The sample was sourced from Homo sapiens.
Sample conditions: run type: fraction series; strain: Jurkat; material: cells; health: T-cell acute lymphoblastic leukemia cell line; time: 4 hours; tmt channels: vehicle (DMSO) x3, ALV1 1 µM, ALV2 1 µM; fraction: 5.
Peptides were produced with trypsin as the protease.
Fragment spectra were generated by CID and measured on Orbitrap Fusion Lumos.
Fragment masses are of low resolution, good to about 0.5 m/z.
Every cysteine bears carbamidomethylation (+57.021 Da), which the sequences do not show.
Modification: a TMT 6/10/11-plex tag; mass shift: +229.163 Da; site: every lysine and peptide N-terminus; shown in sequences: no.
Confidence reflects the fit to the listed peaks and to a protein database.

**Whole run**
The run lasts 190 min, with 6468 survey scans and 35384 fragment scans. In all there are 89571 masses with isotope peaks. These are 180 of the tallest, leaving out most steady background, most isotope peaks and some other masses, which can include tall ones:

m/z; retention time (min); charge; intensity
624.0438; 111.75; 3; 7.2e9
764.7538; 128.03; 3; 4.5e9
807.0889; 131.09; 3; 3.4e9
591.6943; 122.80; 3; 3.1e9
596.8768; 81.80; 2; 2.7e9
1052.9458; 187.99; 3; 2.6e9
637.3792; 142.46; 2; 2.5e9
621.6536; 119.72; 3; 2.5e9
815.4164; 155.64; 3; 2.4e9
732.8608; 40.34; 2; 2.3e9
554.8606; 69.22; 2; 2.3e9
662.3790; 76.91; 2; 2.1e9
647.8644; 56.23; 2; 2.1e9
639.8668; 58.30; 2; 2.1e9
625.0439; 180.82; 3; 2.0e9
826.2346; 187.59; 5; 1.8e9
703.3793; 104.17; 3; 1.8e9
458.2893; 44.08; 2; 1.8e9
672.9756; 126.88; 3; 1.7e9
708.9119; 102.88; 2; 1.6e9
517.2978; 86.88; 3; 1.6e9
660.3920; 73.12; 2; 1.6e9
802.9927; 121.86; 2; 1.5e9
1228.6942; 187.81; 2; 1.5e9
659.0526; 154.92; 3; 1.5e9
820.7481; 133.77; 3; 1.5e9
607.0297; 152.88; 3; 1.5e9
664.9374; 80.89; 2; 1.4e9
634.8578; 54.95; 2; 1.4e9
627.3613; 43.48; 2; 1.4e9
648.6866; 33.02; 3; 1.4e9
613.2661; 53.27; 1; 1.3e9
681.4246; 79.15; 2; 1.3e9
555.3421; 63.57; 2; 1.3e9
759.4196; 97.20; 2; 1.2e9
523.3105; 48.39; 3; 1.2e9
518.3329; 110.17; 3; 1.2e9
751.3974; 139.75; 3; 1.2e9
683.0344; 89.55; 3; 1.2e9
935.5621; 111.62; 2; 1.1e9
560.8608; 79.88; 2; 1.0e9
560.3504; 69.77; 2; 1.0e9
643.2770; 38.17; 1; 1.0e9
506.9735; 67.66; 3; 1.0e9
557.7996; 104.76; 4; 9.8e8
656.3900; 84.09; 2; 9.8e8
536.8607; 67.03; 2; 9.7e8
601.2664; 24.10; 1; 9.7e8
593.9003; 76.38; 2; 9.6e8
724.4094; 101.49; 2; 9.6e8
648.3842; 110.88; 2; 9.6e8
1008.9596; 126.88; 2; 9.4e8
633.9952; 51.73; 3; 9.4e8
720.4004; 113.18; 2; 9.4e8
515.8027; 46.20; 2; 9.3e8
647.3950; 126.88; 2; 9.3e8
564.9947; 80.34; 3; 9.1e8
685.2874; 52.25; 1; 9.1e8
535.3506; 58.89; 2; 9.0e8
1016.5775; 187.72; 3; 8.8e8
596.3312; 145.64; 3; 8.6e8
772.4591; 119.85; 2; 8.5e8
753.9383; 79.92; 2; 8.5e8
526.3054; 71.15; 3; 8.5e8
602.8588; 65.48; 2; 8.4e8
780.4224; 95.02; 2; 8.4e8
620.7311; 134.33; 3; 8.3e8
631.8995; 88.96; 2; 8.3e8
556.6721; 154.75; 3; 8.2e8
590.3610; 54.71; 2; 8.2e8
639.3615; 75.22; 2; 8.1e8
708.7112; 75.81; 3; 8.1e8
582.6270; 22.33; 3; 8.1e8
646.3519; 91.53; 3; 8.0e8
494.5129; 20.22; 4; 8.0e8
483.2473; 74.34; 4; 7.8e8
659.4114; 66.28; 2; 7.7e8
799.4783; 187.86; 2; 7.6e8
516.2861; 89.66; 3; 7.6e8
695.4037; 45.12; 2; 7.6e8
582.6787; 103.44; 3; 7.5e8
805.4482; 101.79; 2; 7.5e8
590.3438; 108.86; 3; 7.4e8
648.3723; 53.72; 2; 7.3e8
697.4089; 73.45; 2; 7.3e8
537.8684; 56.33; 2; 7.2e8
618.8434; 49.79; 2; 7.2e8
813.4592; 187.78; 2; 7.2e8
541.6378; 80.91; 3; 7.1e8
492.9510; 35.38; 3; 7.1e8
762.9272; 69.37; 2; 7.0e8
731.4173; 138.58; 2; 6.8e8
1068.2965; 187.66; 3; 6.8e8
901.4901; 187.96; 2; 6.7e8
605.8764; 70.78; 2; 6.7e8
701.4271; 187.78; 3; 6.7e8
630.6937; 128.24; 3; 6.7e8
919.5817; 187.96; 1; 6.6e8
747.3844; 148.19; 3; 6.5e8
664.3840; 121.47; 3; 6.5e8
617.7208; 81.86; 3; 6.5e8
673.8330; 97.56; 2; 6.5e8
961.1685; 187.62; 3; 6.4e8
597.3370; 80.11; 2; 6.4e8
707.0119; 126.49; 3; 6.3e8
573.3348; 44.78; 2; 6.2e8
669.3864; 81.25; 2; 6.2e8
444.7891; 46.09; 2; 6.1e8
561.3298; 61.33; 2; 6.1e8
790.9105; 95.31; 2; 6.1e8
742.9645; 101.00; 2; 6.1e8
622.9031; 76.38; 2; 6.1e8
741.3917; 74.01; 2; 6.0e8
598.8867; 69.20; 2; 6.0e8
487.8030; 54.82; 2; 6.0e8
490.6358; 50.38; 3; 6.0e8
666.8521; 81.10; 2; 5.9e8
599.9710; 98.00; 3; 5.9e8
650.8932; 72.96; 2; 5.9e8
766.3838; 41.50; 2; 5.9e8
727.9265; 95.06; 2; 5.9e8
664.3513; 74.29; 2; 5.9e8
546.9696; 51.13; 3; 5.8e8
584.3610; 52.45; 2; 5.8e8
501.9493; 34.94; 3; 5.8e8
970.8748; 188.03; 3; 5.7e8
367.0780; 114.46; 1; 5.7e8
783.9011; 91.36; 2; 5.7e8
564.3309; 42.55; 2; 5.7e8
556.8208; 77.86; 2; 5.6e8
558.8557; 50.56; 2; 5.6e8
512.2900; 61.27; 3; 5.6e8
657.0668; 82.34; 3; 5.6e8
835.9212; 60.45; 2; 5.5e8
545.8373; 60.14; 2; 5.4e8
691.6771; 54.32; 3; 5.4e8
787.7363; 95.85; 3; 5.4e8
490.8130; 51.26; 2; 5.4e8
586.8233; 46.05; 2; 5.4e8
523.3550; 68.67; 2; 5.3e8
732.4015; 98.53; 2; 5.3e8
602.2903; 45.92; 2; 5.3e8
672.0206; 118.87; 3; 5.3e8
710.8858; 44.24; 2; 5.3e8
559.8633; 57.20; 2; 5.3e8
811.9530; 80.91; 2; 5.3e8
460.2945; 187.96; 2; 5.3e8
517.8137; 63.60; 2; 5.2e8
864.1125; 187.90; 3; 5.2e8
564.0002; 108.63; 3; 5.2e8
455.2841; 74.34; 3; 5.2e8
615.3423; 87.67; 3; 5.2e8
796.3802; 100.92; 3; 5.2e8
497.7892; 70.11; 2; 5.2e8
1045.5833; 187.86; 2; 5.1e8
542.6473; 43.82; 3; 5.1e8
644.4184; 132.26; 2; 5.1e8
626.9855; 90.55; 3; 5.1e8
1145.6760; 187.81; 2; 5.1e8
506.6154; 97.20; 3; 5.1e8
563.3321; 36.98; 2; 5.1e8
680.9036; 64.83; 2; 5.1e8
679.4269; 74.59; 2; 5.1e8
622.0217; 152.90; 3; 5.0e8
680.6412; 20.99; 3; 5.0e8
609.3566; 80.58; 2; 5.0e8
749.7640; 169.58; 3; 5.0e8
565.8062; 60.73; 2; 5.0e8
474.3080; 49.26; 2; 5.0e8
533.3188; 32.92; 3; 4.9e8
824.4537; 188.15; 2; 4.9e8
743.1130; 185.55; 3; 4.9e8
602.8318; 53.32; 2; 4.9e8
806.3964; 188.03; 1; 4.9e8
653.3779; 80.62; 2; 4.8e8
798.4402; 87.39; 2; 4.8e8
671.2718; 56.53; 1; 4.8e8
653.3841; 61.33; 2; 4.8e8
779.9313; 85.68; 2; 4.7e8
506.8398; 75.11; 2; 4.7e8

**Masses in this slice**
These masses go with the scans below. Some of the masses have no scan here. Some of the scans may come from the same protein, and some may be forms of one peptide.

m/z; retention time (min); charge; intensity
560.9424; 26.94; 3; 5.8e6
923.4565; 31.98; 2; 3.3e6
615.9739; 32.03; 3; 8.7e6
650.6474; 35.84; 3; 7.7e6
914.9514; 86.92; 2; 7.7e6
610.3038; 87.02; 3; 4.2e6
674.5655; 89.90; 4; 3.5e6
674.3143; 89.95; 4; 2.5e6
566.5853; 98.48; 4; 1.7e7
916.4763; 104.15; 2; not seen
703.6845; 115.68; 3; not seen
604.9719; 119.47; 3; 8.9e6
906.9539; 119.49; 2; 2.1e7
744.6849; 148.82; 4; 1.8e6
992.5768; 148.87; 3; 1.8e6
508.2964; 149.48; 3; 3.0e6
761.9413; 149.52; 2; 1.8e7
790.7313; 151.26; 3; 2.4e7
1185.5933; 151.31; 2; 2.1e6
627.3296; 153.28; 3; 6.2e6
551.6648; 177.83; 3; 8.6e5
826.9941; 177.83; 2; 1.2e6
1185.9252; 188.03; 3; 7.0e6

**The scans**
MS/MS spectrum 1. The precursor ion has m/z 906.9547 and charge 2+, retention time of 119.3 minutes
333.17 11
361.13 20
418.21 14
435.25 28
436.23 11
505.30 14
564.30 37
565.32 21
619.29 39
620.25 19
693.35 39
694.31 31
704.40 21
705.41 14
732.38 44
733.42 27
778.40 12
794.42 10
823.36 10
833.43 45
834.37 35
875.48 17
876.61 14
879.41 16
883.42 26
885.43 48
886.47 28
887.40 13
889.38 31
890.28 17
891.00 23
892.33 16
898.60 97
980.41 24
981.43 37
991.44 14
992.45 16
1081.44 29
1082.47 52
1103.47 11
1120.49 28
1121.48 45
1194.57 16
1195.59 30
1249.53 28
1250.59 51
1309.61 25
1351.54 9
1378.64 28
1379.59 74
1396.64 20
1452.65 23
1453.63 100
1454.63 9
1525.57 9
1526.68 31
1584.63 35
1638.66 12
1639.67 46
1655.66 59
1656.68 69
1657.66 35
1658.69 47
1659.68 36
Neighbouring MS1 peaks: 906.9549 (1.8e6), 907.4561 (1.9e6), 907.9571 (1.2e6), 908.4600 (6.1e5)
Assigned peaks:
a1: 333.17
b1: 361.13
b2: 418.21
y3: 435.25
y3 isotope: 436.23
b3: 505.30
y4: 564.30
b4: 619.29
b4 isotope: 620.25
y5: 693.35
a5: 704.40
b5: 732.38
b6: 833.43
y7-NH3: 892.33
y8: 980.41
b8: 991.44
y9: 1081.44
b9-NH3: 1103.47
b9: 1120.49
y10: 1194.57
b10: 1249.53
b11: 1378.64
y13: 1452.65
b12: 1525.57
b13: 1638.66
Sequences that fit:
1. MGSNLTASEEEFLR [99%]

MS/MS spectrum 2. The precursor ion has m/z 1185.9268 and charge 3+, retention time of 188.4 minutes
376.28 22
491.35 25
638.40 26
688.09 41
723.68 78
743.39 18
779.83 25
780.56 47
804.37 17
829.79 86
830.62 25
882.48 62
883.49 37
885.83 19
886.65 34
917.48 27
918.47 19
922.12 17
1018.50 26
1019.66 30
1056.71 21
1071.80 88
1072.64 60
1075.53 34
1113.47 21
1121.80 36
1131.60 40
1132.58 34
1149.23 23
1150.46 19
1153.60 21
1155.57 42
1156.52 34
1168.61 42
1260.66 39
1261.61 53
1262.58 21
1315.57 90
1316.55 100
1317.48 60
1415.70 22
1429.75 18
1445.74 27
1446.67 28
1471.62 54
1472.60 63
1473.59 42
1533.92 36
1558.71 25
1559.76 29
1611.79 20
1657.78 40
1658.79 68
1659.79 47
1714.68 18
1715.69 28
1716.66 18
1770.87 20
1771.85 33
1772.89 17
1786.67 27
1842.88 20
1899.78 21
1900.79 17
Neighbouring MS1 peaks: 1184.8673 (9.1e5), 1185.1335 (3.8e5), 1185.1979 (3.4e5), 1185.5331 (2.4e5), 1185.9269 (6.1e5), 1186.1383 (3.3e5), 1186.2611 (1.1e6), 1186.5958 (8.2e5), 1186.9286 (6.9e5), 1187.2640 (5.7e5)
Assigned peaks:
y1: 376.28
y2: 491.35
y3: 638.40
b14++: 779.83
b6: 804.37
b15++: 829.79
y5: 882.48
y5 isotope: 883.49
b16++: 885.83
b7: 917.48
b7 isotope: 918.47
b8: 1018.50
b20++: 1071.80
b9: 1131.60
b9 isotope: 1132.58
y7: 1155.57
y7 isotope: 1156.52
b10: 1260.66
y8: 1315.57
b13: 1445.74
b13 isotope: 1446.67
y10: 1471.62
b14: 1558.71
b14 isotope: 1559.76
b15: 1657.78
y12: 1714.68
b16: 1770.87
Sequences that fit:
1. DSVSGELTLEGGALVLADQGVCCIDEFDK [99%]

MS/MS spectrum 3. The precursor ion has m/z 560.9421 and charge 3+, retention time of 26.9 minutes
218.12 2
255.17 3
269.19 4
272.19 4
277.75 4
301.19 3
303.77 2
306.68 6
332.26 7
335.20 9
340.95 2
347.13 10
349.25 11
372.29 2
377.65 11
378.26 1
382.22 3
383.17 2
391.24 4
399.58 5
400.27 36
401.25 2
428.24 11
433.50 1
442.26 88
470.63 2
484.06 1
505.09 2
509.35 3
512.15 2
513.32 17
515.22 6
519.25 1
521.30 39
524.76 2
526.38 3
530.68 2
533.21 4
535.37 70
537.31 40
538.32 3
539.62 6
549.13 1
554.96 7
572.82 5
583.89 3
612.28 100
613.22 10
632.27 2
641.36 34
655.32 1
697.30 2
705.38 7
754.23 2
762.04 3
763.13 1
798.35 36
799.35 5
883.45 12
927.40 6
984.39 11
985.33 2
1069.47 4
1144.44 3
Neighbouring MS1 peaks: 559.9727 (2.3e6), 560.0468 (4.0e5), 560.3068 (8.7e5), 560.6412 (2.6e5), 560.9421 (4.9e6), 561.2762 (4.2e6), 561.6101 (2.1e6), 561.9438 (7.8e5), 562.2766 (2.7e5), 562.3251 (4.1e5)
Assigned peaks:
y2-NH3: 255.17
b3++: 269.19
y2: 272.19
b1: 301.19
y5++: 306.68
b4++: 349.25
b5++: 377.65
y6++: 399.58
b2 or y3: 400.27
y10+++: 428.24
b6++: 442.26
a3: 509.35
y4: 515.22
b7++: 535.37
b3: 537.31
b3 isotope: 538.32
y9++: 572.82
b8++: 583.89
y5: 612.28
y5 isotope: 613.22
y10++ or b9++: 641.36
b4: 697.30
b10++: 705.38
y6: 798.35
y6 isotope: 799.35
b6: 883.45
y7: 927.40
y8: 984.39
y8 isotope: 985.33
b7: 1069.47
y9: 1144.44
Sequences that fit:
1. AVHCGEWPDQPR [99%]

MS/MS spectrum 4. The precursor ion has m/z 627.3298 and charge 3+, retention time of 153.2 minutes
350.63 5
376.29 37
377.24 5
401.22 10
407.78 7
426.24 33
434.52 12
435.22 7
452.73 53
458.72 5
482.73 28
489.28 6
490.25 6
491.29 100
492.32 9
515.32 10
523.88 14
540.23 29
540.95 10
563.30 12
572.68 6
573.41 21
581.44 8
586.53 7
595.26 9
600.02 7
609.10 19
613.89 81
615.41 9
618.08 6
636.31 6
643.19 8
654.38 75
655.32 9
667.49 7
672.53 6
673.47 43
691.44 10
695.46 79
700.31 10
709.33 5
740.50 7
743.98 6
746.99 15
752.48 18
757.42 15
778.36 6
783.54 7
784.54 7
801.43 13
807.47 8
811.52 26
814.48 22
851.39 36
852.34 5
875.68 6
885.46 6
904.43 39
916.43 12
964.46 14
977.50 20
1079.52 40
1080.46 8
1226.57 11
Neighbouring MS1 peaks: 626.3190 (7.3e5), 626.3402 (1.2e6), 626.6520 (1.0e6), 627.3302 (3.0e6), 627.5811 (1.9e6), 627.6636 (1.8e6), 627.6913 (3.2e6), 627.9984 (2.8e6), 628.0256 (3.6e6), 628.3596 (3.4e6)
Assigned peaks:
y1: 376.29
y1 isotope: 377.24
y4++: 401.22
b5++: 426.24
y5++: 458.72
b6++: 482.73
y2: 491.29
y2 isotope: 492.32
y6++: 515.32
b7++: 540.23
b8++: 613.89
y3-H2O: 636.31
y3: 654.38
y3 isotope: 655.32
b9++: 695.46
b10-H2O++: 743.98
b4: 752.48
y4: 801.43
b5: 851.39
b5 isotope: 852.34
y5: 916.43
b6: 964.46
b7: 1079.52
b7 isotope: 1080.46
b8: 1226.57
Sequences that fit:
1. TEEYVLDFYDK [99%]

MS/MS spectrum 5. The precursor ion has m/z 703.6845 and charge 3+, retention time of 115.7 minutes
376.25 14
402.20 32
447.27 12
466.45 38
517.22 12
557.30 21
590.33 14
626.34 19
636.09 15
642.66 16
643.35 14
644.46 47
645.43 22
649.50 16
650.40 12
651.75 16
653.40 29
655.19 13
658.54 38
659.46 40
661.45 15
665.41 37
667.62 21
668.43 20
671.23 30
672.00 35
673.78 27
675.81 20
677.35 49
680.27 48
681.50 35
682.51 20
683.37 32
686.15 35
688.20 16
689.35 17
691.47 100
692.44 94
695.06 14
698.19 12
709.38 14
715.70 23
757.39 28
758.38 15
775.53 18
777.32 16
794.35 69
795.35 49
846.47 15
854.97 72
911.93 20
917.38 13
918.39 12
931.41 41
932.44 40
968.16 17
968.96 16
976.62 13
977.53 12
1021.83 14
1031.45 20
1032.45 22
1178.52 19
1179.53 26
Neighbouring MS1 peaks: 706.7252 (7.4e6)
Assigned peaks:
y3: 402.20
y7++: 466.45
y4: 517.22
b3: 557.30
b4-H2O: 626.34
b4: 644.46
b4 isotope: 645.43
b9++: 658.54
y5: 680.27
b5: 757.39
b5 isotope: 758.38
y6-NH3 or y12++: 777.32
y6: 794.35
b6: 917.38
y7: 931.41
b14++: 968.16
b7: 1031.45
b8: 1178.52
Sequences that fit:
1. DLVSLCNFHNYDNLR [99%]

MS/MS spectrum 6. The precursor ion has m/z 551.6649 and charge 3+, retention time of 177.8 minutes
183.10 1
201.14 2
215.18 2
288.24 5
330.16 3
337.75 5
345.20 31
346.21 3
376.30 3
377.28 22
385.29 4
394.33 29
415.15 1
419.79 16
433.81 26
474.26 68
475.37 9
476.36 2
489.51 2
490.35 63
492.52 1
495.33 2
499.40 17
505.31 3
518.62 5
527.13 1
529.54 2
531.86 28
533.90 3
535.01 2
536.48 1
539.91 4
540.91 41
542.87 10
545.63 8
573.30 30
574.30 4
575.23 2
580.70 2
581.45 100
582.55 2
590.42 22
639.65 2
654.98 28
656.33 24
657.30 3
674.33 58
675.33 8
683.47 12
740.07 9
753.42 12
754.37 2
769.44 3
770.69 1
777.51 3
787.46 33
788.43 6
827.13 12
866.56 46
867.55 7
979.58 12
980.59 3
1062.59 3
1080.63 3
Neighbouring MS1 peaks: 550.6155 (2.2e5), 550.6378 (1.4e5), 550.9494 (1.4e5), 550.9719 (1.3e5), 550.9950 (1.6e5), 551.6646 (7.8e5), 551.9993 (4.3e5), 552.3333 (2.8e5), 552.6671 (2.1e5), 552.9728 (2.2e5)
Assigned peaks:
y2: 288.24
y6++: 337.75
y3: 345.20
b5++: 377.28
y7-H2O++: 385.29
y7++: 394.33
b6++: 433.81
y4: 474.26
y4 isotope: 475.37
b7++: 490.35
y9++: 499.40
b8-H2O++: 531.86
b8++: 540.91
precursor-H2O+++: 545.63
y5: 573.30
y5 isotope: 574.30
b9-H2O++: 581.45
b9++: 590.42
b10++ or y12-H2O++: 654.98
b4: 656.33
y6: 674.33
y6 isotope: 675.33
b11++: 683.47
b12++: 740.07
b5: 753.42
b5 isotope: 754.37
y7-H2O: 769.44
y7: 787.46
y7 isotope: 788.43
b6: 866.56
b6 isotope: 867.55
b7: 979.58
b8-H2O: 1062.59
b8: 1080.63
Sequences that fit:
1. PTLDPIITVEGLR [99%]

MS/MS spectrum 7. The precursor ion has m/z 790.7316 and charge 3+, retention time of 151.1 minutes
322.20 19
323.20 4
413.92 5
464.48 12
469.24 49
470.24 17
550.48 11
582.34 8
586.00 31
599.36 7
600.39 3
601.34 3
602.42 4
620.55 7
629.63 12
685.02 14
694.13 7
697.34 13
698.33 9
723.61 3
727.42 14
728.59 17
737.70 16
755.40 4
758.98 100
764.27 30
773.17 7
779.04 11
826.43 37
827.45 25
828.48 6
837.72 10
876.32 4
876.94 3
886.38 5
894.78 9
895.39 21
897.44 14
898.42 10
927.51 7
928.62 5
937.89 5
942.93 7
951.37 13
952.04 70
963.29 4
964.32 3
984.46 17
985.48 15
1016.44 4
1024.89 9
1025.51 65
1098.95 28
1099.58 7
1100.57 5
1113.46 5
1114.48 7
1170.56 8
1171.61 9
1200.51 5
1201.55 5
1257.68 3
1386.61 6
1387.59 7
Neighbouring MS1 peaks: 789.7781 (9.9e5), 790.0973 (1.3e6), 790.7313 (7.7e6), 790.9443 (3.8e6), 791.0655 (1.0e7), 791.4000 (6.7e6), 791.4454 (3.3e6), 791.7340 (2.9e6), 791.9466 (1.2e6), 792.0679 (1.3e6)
Assigned peaks:
y2: 322.20
b6++: 464.48
y3: 469.24
y3 isotope: 470.24
b8++: 550.48
y4: 582.34
b9++: 586.00
b3: 599.36
b3 isotope: 600.39
b10++: 629.63
b11-H2O++ or y12-H2O++: 685.02
y5: 697.34
b4: 727.42
b12-H2O++: 728.59
b12++: 737.70
y6: 826.43
y6 isotope: 827.45
b14++: 837.72
b15++: 895.39
y7: 897.44
b6: 927.51
b16++: 951.37
y8: 984.46
b17++: 1024.89
b18++: 1098.95
b8: 1099.58
b8 isotope: 1100.57
y9: 1113.46
b9: 1170.56
y10: 1200.51
b10: 1257.68
Sequences that fit:
1. QQLQVTGDASESAEDIFFR [99%]

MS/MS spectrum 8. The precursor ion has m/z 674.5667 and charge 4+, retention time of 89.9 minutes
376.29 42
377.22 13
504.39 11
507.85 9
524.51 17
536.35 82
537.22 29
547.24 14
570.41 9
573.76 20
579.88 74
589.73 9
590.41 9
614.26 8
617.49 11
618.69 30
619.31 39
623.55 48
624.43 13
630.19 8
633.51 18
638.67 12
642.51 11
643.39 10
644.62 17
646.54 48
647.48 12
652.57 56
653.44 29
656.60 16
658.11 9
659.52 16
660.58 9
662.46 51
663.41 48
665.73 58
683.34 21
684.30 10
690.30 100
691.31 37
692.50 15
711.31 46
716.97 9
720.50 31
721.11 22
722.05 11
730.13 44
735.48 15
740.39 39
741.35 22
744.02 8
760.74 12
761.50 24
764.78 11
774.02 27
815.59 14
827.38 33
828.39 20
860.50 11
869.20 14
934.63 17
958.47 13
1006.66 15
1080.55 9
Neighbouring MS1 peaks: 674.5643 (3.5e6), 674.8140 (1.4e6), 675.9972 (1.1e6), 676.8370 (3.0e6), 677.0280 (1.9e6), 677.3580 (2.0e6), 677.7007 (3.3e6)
Assigned peaks:
y1: 376.29
y1 isotope: 377.22
y2: 536.35
y2 isotope: 537.22
a3: 547.24
b12+++: 579.88
b8++: 618.69
b13+++: 623.55
b14+++: 652.57
y9++: 656.60
y3: 683.34
y3 isotope: 684.30
b4: 690.30
b4 isotope: 691.31
b16+++: 720.50
y10++: 730.13
y4: 740.39
y4 isotope: 741.35
y5: 827.38
y5 isotope: 828.39
b12++: 869.20
b13++: 934.63
y6: 958.47
b15++: 1006.66
Sequences that fit:
1. DTEDFRQDFHSEMSGFCK isolated at M+1 [99%]

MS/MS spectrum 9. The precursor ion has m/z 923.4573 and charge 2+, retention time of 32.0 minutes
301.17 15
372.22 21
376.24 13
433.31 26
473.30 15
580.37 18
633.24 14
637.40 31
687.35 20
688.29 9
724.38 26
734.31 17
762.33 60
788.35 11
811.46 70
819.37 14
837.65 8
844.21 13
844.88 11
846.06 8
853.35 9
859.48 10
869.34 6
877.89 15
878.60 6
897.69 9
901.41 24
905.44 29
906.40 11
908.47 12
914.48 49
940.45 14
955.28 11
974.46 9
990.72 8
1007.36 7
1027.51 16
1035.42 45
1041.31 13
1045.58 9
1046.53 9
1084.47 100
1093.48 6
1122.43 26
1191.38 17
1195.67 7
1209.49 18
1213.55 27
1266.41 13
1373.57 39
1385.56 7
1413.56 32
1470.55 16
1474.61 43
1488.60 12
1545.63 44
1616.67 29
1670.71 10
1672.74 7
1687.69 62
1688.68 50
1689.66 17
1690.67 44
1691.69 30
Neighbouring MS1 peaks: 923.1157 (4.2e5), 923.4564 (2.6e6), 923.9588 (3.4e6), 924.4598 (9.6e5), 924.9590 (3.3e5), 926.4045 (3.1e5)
Assigned peaks:
b1: 301.17
b2: 372.22
y1: 376.24
y2: 433.31
b3: 473.30
y3: 580.37
b4: 633.24
y4: 637.40
y11++: 687.35
y5: 724.38
a5: 734.31
b5: 762.33
y6: 811.46
b6: 819.37
b7: 906.40
precursor-H2O++: 914.48
y7: 940.45
a8: 1007.36
y8: 1027.51
b8: 1035.42
y9: 1084.47
b9: 1122.43
b10-H2O: 1191.38
y10-H2O: 1195.67
b10: 1209.49
y10: 1213.55
b11: 1266.41
y11: 1373.57
a12: 1385.56
b12: 1413.56
b13: 1470.55
y12: 1474.61
y13: 1545.63
Sequences that fit:
1. AATCEGSESSGFGK [99%]

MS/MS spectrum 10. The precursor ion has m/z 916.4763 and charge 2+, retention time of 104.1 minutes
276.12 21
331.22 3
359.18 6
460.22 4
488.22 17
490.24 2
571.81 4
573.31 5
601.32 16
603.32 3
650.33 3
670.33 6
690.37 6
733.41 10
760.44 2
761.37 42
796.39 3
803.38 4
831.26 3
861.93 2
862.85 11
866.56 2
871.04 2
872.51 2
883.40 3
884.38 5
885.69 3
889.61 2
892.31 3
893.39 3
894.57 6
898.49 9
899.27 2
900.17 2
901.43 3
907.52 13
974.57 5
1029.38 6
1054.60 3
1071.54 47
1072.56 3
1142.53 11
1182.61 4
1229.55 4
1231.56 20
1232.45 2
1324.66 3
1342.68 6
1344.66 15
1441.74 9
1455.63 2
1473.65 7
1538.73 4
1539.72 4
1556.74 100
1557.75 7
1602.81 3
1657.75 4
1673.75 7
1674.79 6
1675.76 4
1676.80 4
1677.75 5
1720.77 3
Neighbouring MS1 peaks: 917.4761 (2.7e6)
Assigned peaks:
y2: 276.12
a1: 331.22
b1: 359.18
a2: 460.22
b2: 488.22
y4: 490.24
a3: 573.31
b3: 601.32
y5: 603.32
y6: 690.37
a4: 733.41
b4: 761.37
y7: 803.38
precursor-H2O++: 907.52
y9: 974.57
b7: 1029.38
y10-NH3: 1054.60
y10: 1071.54
y10 isotope: 1072.56
b8: 1142.53
b9: 1229.55
y11: 1231.56
y11 isotope: 1232.45
b10-H2O: 1324.66
b10: 1342.68
y12: 1344.66
b11: 1441.74
y13-H2O: 1455.63
y13: 1473.65
b12-H2O: 1538.73
b12: 1556.74
b12 isotope: 1557.75
b13: 1657.75
Sequences that fit:
1. EELCPGNLSLVDTR [99%]

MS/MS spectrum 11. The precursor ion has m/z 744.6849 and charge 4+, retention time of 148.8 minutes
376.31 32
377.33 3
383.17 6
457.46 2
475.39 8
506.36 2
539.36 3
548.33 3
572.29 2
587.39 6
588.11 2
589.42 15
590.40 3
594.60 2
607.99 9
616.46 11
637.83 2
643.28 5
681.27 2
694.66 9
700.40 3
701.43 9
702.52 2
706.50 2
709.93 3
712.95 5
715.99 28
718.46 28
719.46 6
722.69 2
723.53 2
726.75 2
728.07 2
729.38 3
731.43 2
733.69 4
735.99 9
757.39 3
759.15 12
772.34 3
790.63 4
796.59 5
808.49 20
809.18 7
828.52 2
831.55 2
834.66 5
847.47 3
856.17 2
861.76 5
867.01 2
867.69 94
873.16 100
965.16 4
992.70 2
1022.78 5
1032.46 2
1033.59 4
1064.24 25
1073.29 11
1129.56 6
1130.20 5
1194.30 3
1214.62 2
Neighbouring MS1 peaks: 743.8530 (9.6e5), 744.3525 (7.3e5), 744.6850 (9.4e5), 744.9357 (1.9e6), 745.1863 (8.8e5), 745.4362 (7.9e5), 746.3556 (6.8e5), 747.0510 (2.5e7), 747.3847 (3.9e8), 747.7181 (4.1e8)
Assigned peaks:
y1: 376.31
y1 isotope: 377.33
y2: 475.39
y3: 589.42
y3 isotope: 590.40
y9++: 616.46
b9++: 694.66
y4-H2O: 700.40
y4-NH3: 701.43
y4-NH3 isotope: 702.52
y4: 718.46
y4 isotope: 719.46
b10++: 759.15
b11++: 808.49
y5: 831.55
b12++: 873.16
b14++: 965.16
b15++: 1022.78
b16-H2O++: 1064.24
b16++: 1073.29
b18++: 1194.30
Sequences that fit:
1. TLTGKTITLEVEPSDTIENVK [99%]

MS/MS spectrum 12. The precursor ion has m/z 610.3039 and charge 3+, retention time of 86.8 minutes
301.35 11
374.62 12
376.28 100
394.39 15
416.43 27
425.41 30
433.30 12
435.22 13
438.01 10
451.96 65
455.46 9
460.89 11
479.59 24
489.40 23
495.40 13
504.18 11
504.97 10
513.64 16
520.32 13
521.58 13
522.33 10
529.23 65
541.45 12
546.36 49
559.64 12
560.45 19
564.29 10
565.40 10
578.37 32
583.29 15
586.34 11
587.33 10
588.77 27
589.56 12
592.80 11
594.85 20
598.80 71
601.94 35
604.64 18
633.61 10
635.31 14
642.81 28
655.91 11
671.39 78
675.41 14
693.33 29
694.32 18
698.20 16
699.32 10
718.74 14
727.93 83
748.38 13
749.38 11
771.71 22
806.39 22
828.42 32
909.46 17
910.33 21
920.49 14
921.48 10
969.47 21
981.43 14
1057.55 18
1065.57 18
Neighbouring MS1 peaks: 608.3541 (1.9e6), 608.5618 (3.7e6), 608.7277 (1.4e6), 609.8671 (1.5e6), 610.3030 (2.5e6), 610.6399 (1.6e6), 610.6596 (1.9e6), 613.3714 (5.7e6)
Compared with scan 1, this peptide measures about 16.00 Da heavier. Shared peaks include scan 1's y3, y4 and y5. Moved by the same mass: scan 1's b4 to 635.31, b5 to 748.38.
Assigned peaks:
b6++: 425.41
y3: 435.22
b7-H2O++: 451.96
y7++: 455.46
b7++: 460.89
y9++: 541.45
y4: 564.29
precursor-H2O+++: 604.64
b10++: 633.61
b4: 635.31
y5: 693.33
y12++ or b11++: 698.20
b5: 748.38
y7: 909.46
b7: 920.49
b7 isotope: 921.48
Sequences that fit:
1. M[Oxidation]GSNLTASEEEFLR [99%]

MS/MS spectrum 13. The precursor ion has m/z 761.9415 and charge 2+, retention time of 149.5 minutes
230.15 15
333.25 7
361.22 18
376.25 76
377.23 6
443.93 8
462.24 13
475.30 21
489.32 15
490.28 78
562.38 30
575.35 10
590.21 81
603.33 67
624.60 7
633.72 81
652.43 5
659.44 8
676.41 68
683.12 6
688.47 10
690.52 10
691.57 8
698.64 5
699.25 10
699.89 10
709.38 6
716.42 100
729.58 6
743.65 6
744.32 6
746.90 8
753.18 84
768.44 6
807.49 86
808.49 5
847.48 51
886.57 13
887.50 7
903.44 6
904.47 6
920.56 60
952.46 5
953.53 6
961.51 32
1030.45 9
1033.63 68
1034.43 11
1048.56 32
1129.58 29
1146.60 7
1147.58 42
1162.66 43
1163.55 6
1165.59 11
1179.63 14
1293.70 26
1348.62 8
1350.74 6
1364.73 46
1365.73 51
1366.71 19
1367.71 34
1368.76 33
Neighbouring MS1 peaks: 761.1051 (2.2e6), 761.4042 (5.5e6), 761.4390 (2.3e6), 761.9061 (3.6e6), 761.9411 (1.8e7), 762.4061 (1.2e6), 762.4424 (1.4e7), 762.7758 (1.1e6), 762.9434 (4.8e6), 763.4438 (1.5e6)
Assigned peaks:
a1: 333.25
b1: 361.22
y1: 376.25
y1 isotope: 377.23
a2: 462.24
y2: 475.30
b2: 490.28
y3: 562.38
a3: 575.35
b3: 603.33
y4-NH3: 659.44
y4: 676.41
a4: 688.47
b4: 716.42
precursor-H2O++: 753.18
y5: 807.49
y5 isotope: 808.49
b5: 847.48
y6-NH3: 903.44
y6: 920.56
b6: 961.51
b7-H2O: 1030.45
y7: 1033.63
b7: 1048.56
b8-H2O: 1129.58
b8: 1147.58
y8: 1162.66
y8 isotope: 1163.55
Sequences that fit:
1. MELLMNSVK [99%]

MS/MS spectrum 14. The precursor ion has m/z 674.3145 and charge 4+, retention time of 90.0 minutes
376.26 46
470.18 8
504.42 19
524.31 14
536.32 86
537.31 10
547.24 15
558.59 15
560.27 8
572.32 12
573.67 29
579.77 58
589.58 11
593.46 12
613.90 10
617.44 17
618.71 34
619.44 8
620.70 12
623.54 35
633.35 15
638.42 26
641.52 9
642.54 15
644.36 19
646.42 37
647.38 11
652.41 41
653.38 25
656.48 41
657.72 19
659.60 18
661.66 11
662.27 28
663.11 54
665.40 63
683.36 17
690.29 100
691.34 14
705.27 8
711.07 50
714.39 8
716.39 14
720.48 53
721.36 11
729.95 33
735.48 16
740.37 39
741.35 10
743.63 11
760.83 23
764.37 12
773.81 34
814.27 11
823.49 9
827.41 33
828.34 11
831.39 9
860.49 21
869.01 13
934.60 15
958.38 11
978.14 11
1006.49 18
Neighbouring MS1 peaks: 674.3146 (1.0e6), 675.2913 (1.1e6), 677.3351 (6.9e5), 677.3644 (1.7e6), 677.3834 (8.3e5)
Assigned peaks:
y1: 376.26
y2: 536.32
y2 isotope: 537.31
a3: 547.24
b12+++: 579.77
b8++: 618.71
b13+++: 623.54
b14+++: 652.41
y9++: 656.48
a4: 662.27
y3: 683.36
b4: 690.29
b4 isotope: 691.34
b16+++: 720.48
y10++: 729.95
y4: 740.37
y4 isotope: 741.35
b10++: 760.83
b17+++: 773.81
y5: 827.41
y5 isotope: 828.34
b12++: 869.01
b13++: 934.60
y6: 958.38
b14++: 978.14
b15++: 1006.49
Sequences that fit:
1. DTEDFRQDFHSEMSGFCK [99%]

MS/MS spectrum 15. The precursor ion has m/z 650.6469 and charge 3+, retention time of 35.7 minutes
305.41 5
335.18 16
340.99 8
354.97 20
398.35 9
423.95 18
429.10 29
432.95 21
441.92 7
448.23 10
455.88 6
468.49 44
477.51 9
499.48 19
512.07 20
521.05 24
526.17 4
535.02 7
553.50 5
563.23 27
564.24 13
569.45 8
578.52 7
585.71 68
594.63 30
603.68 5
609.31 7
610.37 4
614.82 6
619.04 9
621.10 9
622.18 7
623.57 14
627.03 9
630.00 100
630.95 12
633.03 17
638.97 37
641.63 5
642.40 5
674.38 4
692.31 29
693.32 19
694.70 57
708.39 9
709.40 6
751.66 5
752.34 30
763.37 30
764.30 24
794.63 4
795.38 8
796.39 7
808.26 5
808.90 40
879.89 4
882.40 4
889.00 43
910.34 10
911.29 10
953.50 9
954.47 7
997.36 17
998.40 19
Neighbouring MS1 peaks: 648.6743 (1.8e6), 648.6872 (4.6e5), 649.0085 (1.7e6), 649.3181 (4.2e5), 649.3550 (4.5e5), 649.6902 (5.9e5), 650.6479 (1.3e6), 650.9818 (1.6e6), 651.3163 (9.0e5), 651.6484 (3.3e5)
Assigned peaks:
y2: 335.18
b4++: 354.97
b5++: 398.35
b6++: 441.92
y3: 448.23
y7++: 455.88
b7-H2O++: 468.49
b7++: 477.51
y8++: 499.48
b8++: 521.05
y4: 563.23
y4 isotope: 564.24
b9++: 594.63
b3: 609.31
b10++: 630.00
y5-H2O: 674.38
y5: 692.31
b11++: 694.70
b4: 708.39
b12++: 752.34
y6: 763.37
b5: 795.38
b6: 882.40
y7: 910.34
b7: 953.50
b7 isotope: 954.47
y8: 997.36
Sequences that fit:
1. HLEVSSASM[Oxidation]AEDLCR [99%]

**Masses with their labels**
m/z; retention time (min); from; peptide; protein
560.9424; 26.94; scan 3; AVHCGEWPDQPR; RSBN1L
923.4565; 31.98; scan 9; AATCEGSESSGFGK; CEP131
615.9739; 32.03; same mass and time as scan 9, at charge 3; AATCEGSESSGFGK; CEP131
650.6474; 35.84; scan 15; HLEVSSASM[Oxidation]AEDLCR; GRIPAP1
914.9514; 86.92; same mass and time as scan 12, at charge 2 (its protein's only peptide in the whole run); M[Oxidation]GSNLTASEEEFLR; CTNNBIP1 (rests on one peptide)
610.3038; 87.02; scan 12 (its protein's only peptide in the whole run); M[Oxidation]GSNLTASEEEFLR; CTNNBIP1 (rests on one peptide)
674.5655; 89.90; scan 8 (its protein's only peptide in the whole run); DTEDFRQDFHSEMSGFCK isolated at M+1; RBM48 (rests on one peptide)
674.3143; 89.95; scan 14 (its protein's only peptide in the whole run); DTEDFRQDFHSEMSGFCK; RBM48 (rests on one peptide)
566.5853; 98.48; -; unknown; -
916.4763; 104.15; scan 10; EELCPGNLSLVDTR; RSBN1L
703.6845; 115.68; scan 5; DLVSLCNFHNYDNLR; GLS
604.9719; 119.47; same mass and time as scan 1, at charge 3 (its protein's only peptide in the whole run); MGSNLTASEEEFLR; CTNNBIP1 (rests on one peptide)
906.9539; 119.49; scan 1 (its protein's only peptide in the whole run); MGSNLTASEEEFLR; CTNNBIP1 (rests on one peptide)
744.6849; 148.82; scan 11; TLTGKTITLEVEPSDTIENVK; RPS27A (or a close relative)
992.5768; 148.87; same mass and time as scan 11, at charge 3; TLTGKTITLEVEPSDTIENVK; RPS27A (or a close relative)
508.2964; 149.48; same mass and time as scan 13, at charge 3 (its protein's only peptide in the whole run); MELLMNSVK; DTWD2 (rests on one peptide)
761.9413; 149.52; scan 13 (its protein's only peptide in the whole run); MELLMNSVK; DTWD2 (rests on one peptide)
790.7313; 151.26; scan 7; QQLQVTGDASESAEDIFFR; CACTIN
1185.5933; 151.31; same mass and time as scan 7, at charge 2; QQLQVTGDASESAEDIFFR; CACTIN
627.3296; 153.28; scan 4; TEEYVLDFYDK; KAT14
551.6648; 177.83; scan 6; PTLDPIITVEGLR; KAT14
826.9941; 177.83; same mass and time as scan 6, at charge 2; PTLDPIITVEGLR; KAT14
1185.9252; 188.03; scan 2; DSVSGELTLEGGALVLADQGVCCIDEFDK; MCM7

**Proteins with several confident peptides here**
- Scans 3 and 10: 2 peptides of Lysine-specific demethylase RSBN1L (RSBN1L, Q6PCB5). These scans cover residues 592-603 and 815-828 of its 846 residues.
- Scans 4 and 6: 2 peptides of Cysteine-rich protein 2-binding protein (KAT14, Q9H8E8). These scans cover residues 232-244 and 753-763 of its 782 residues.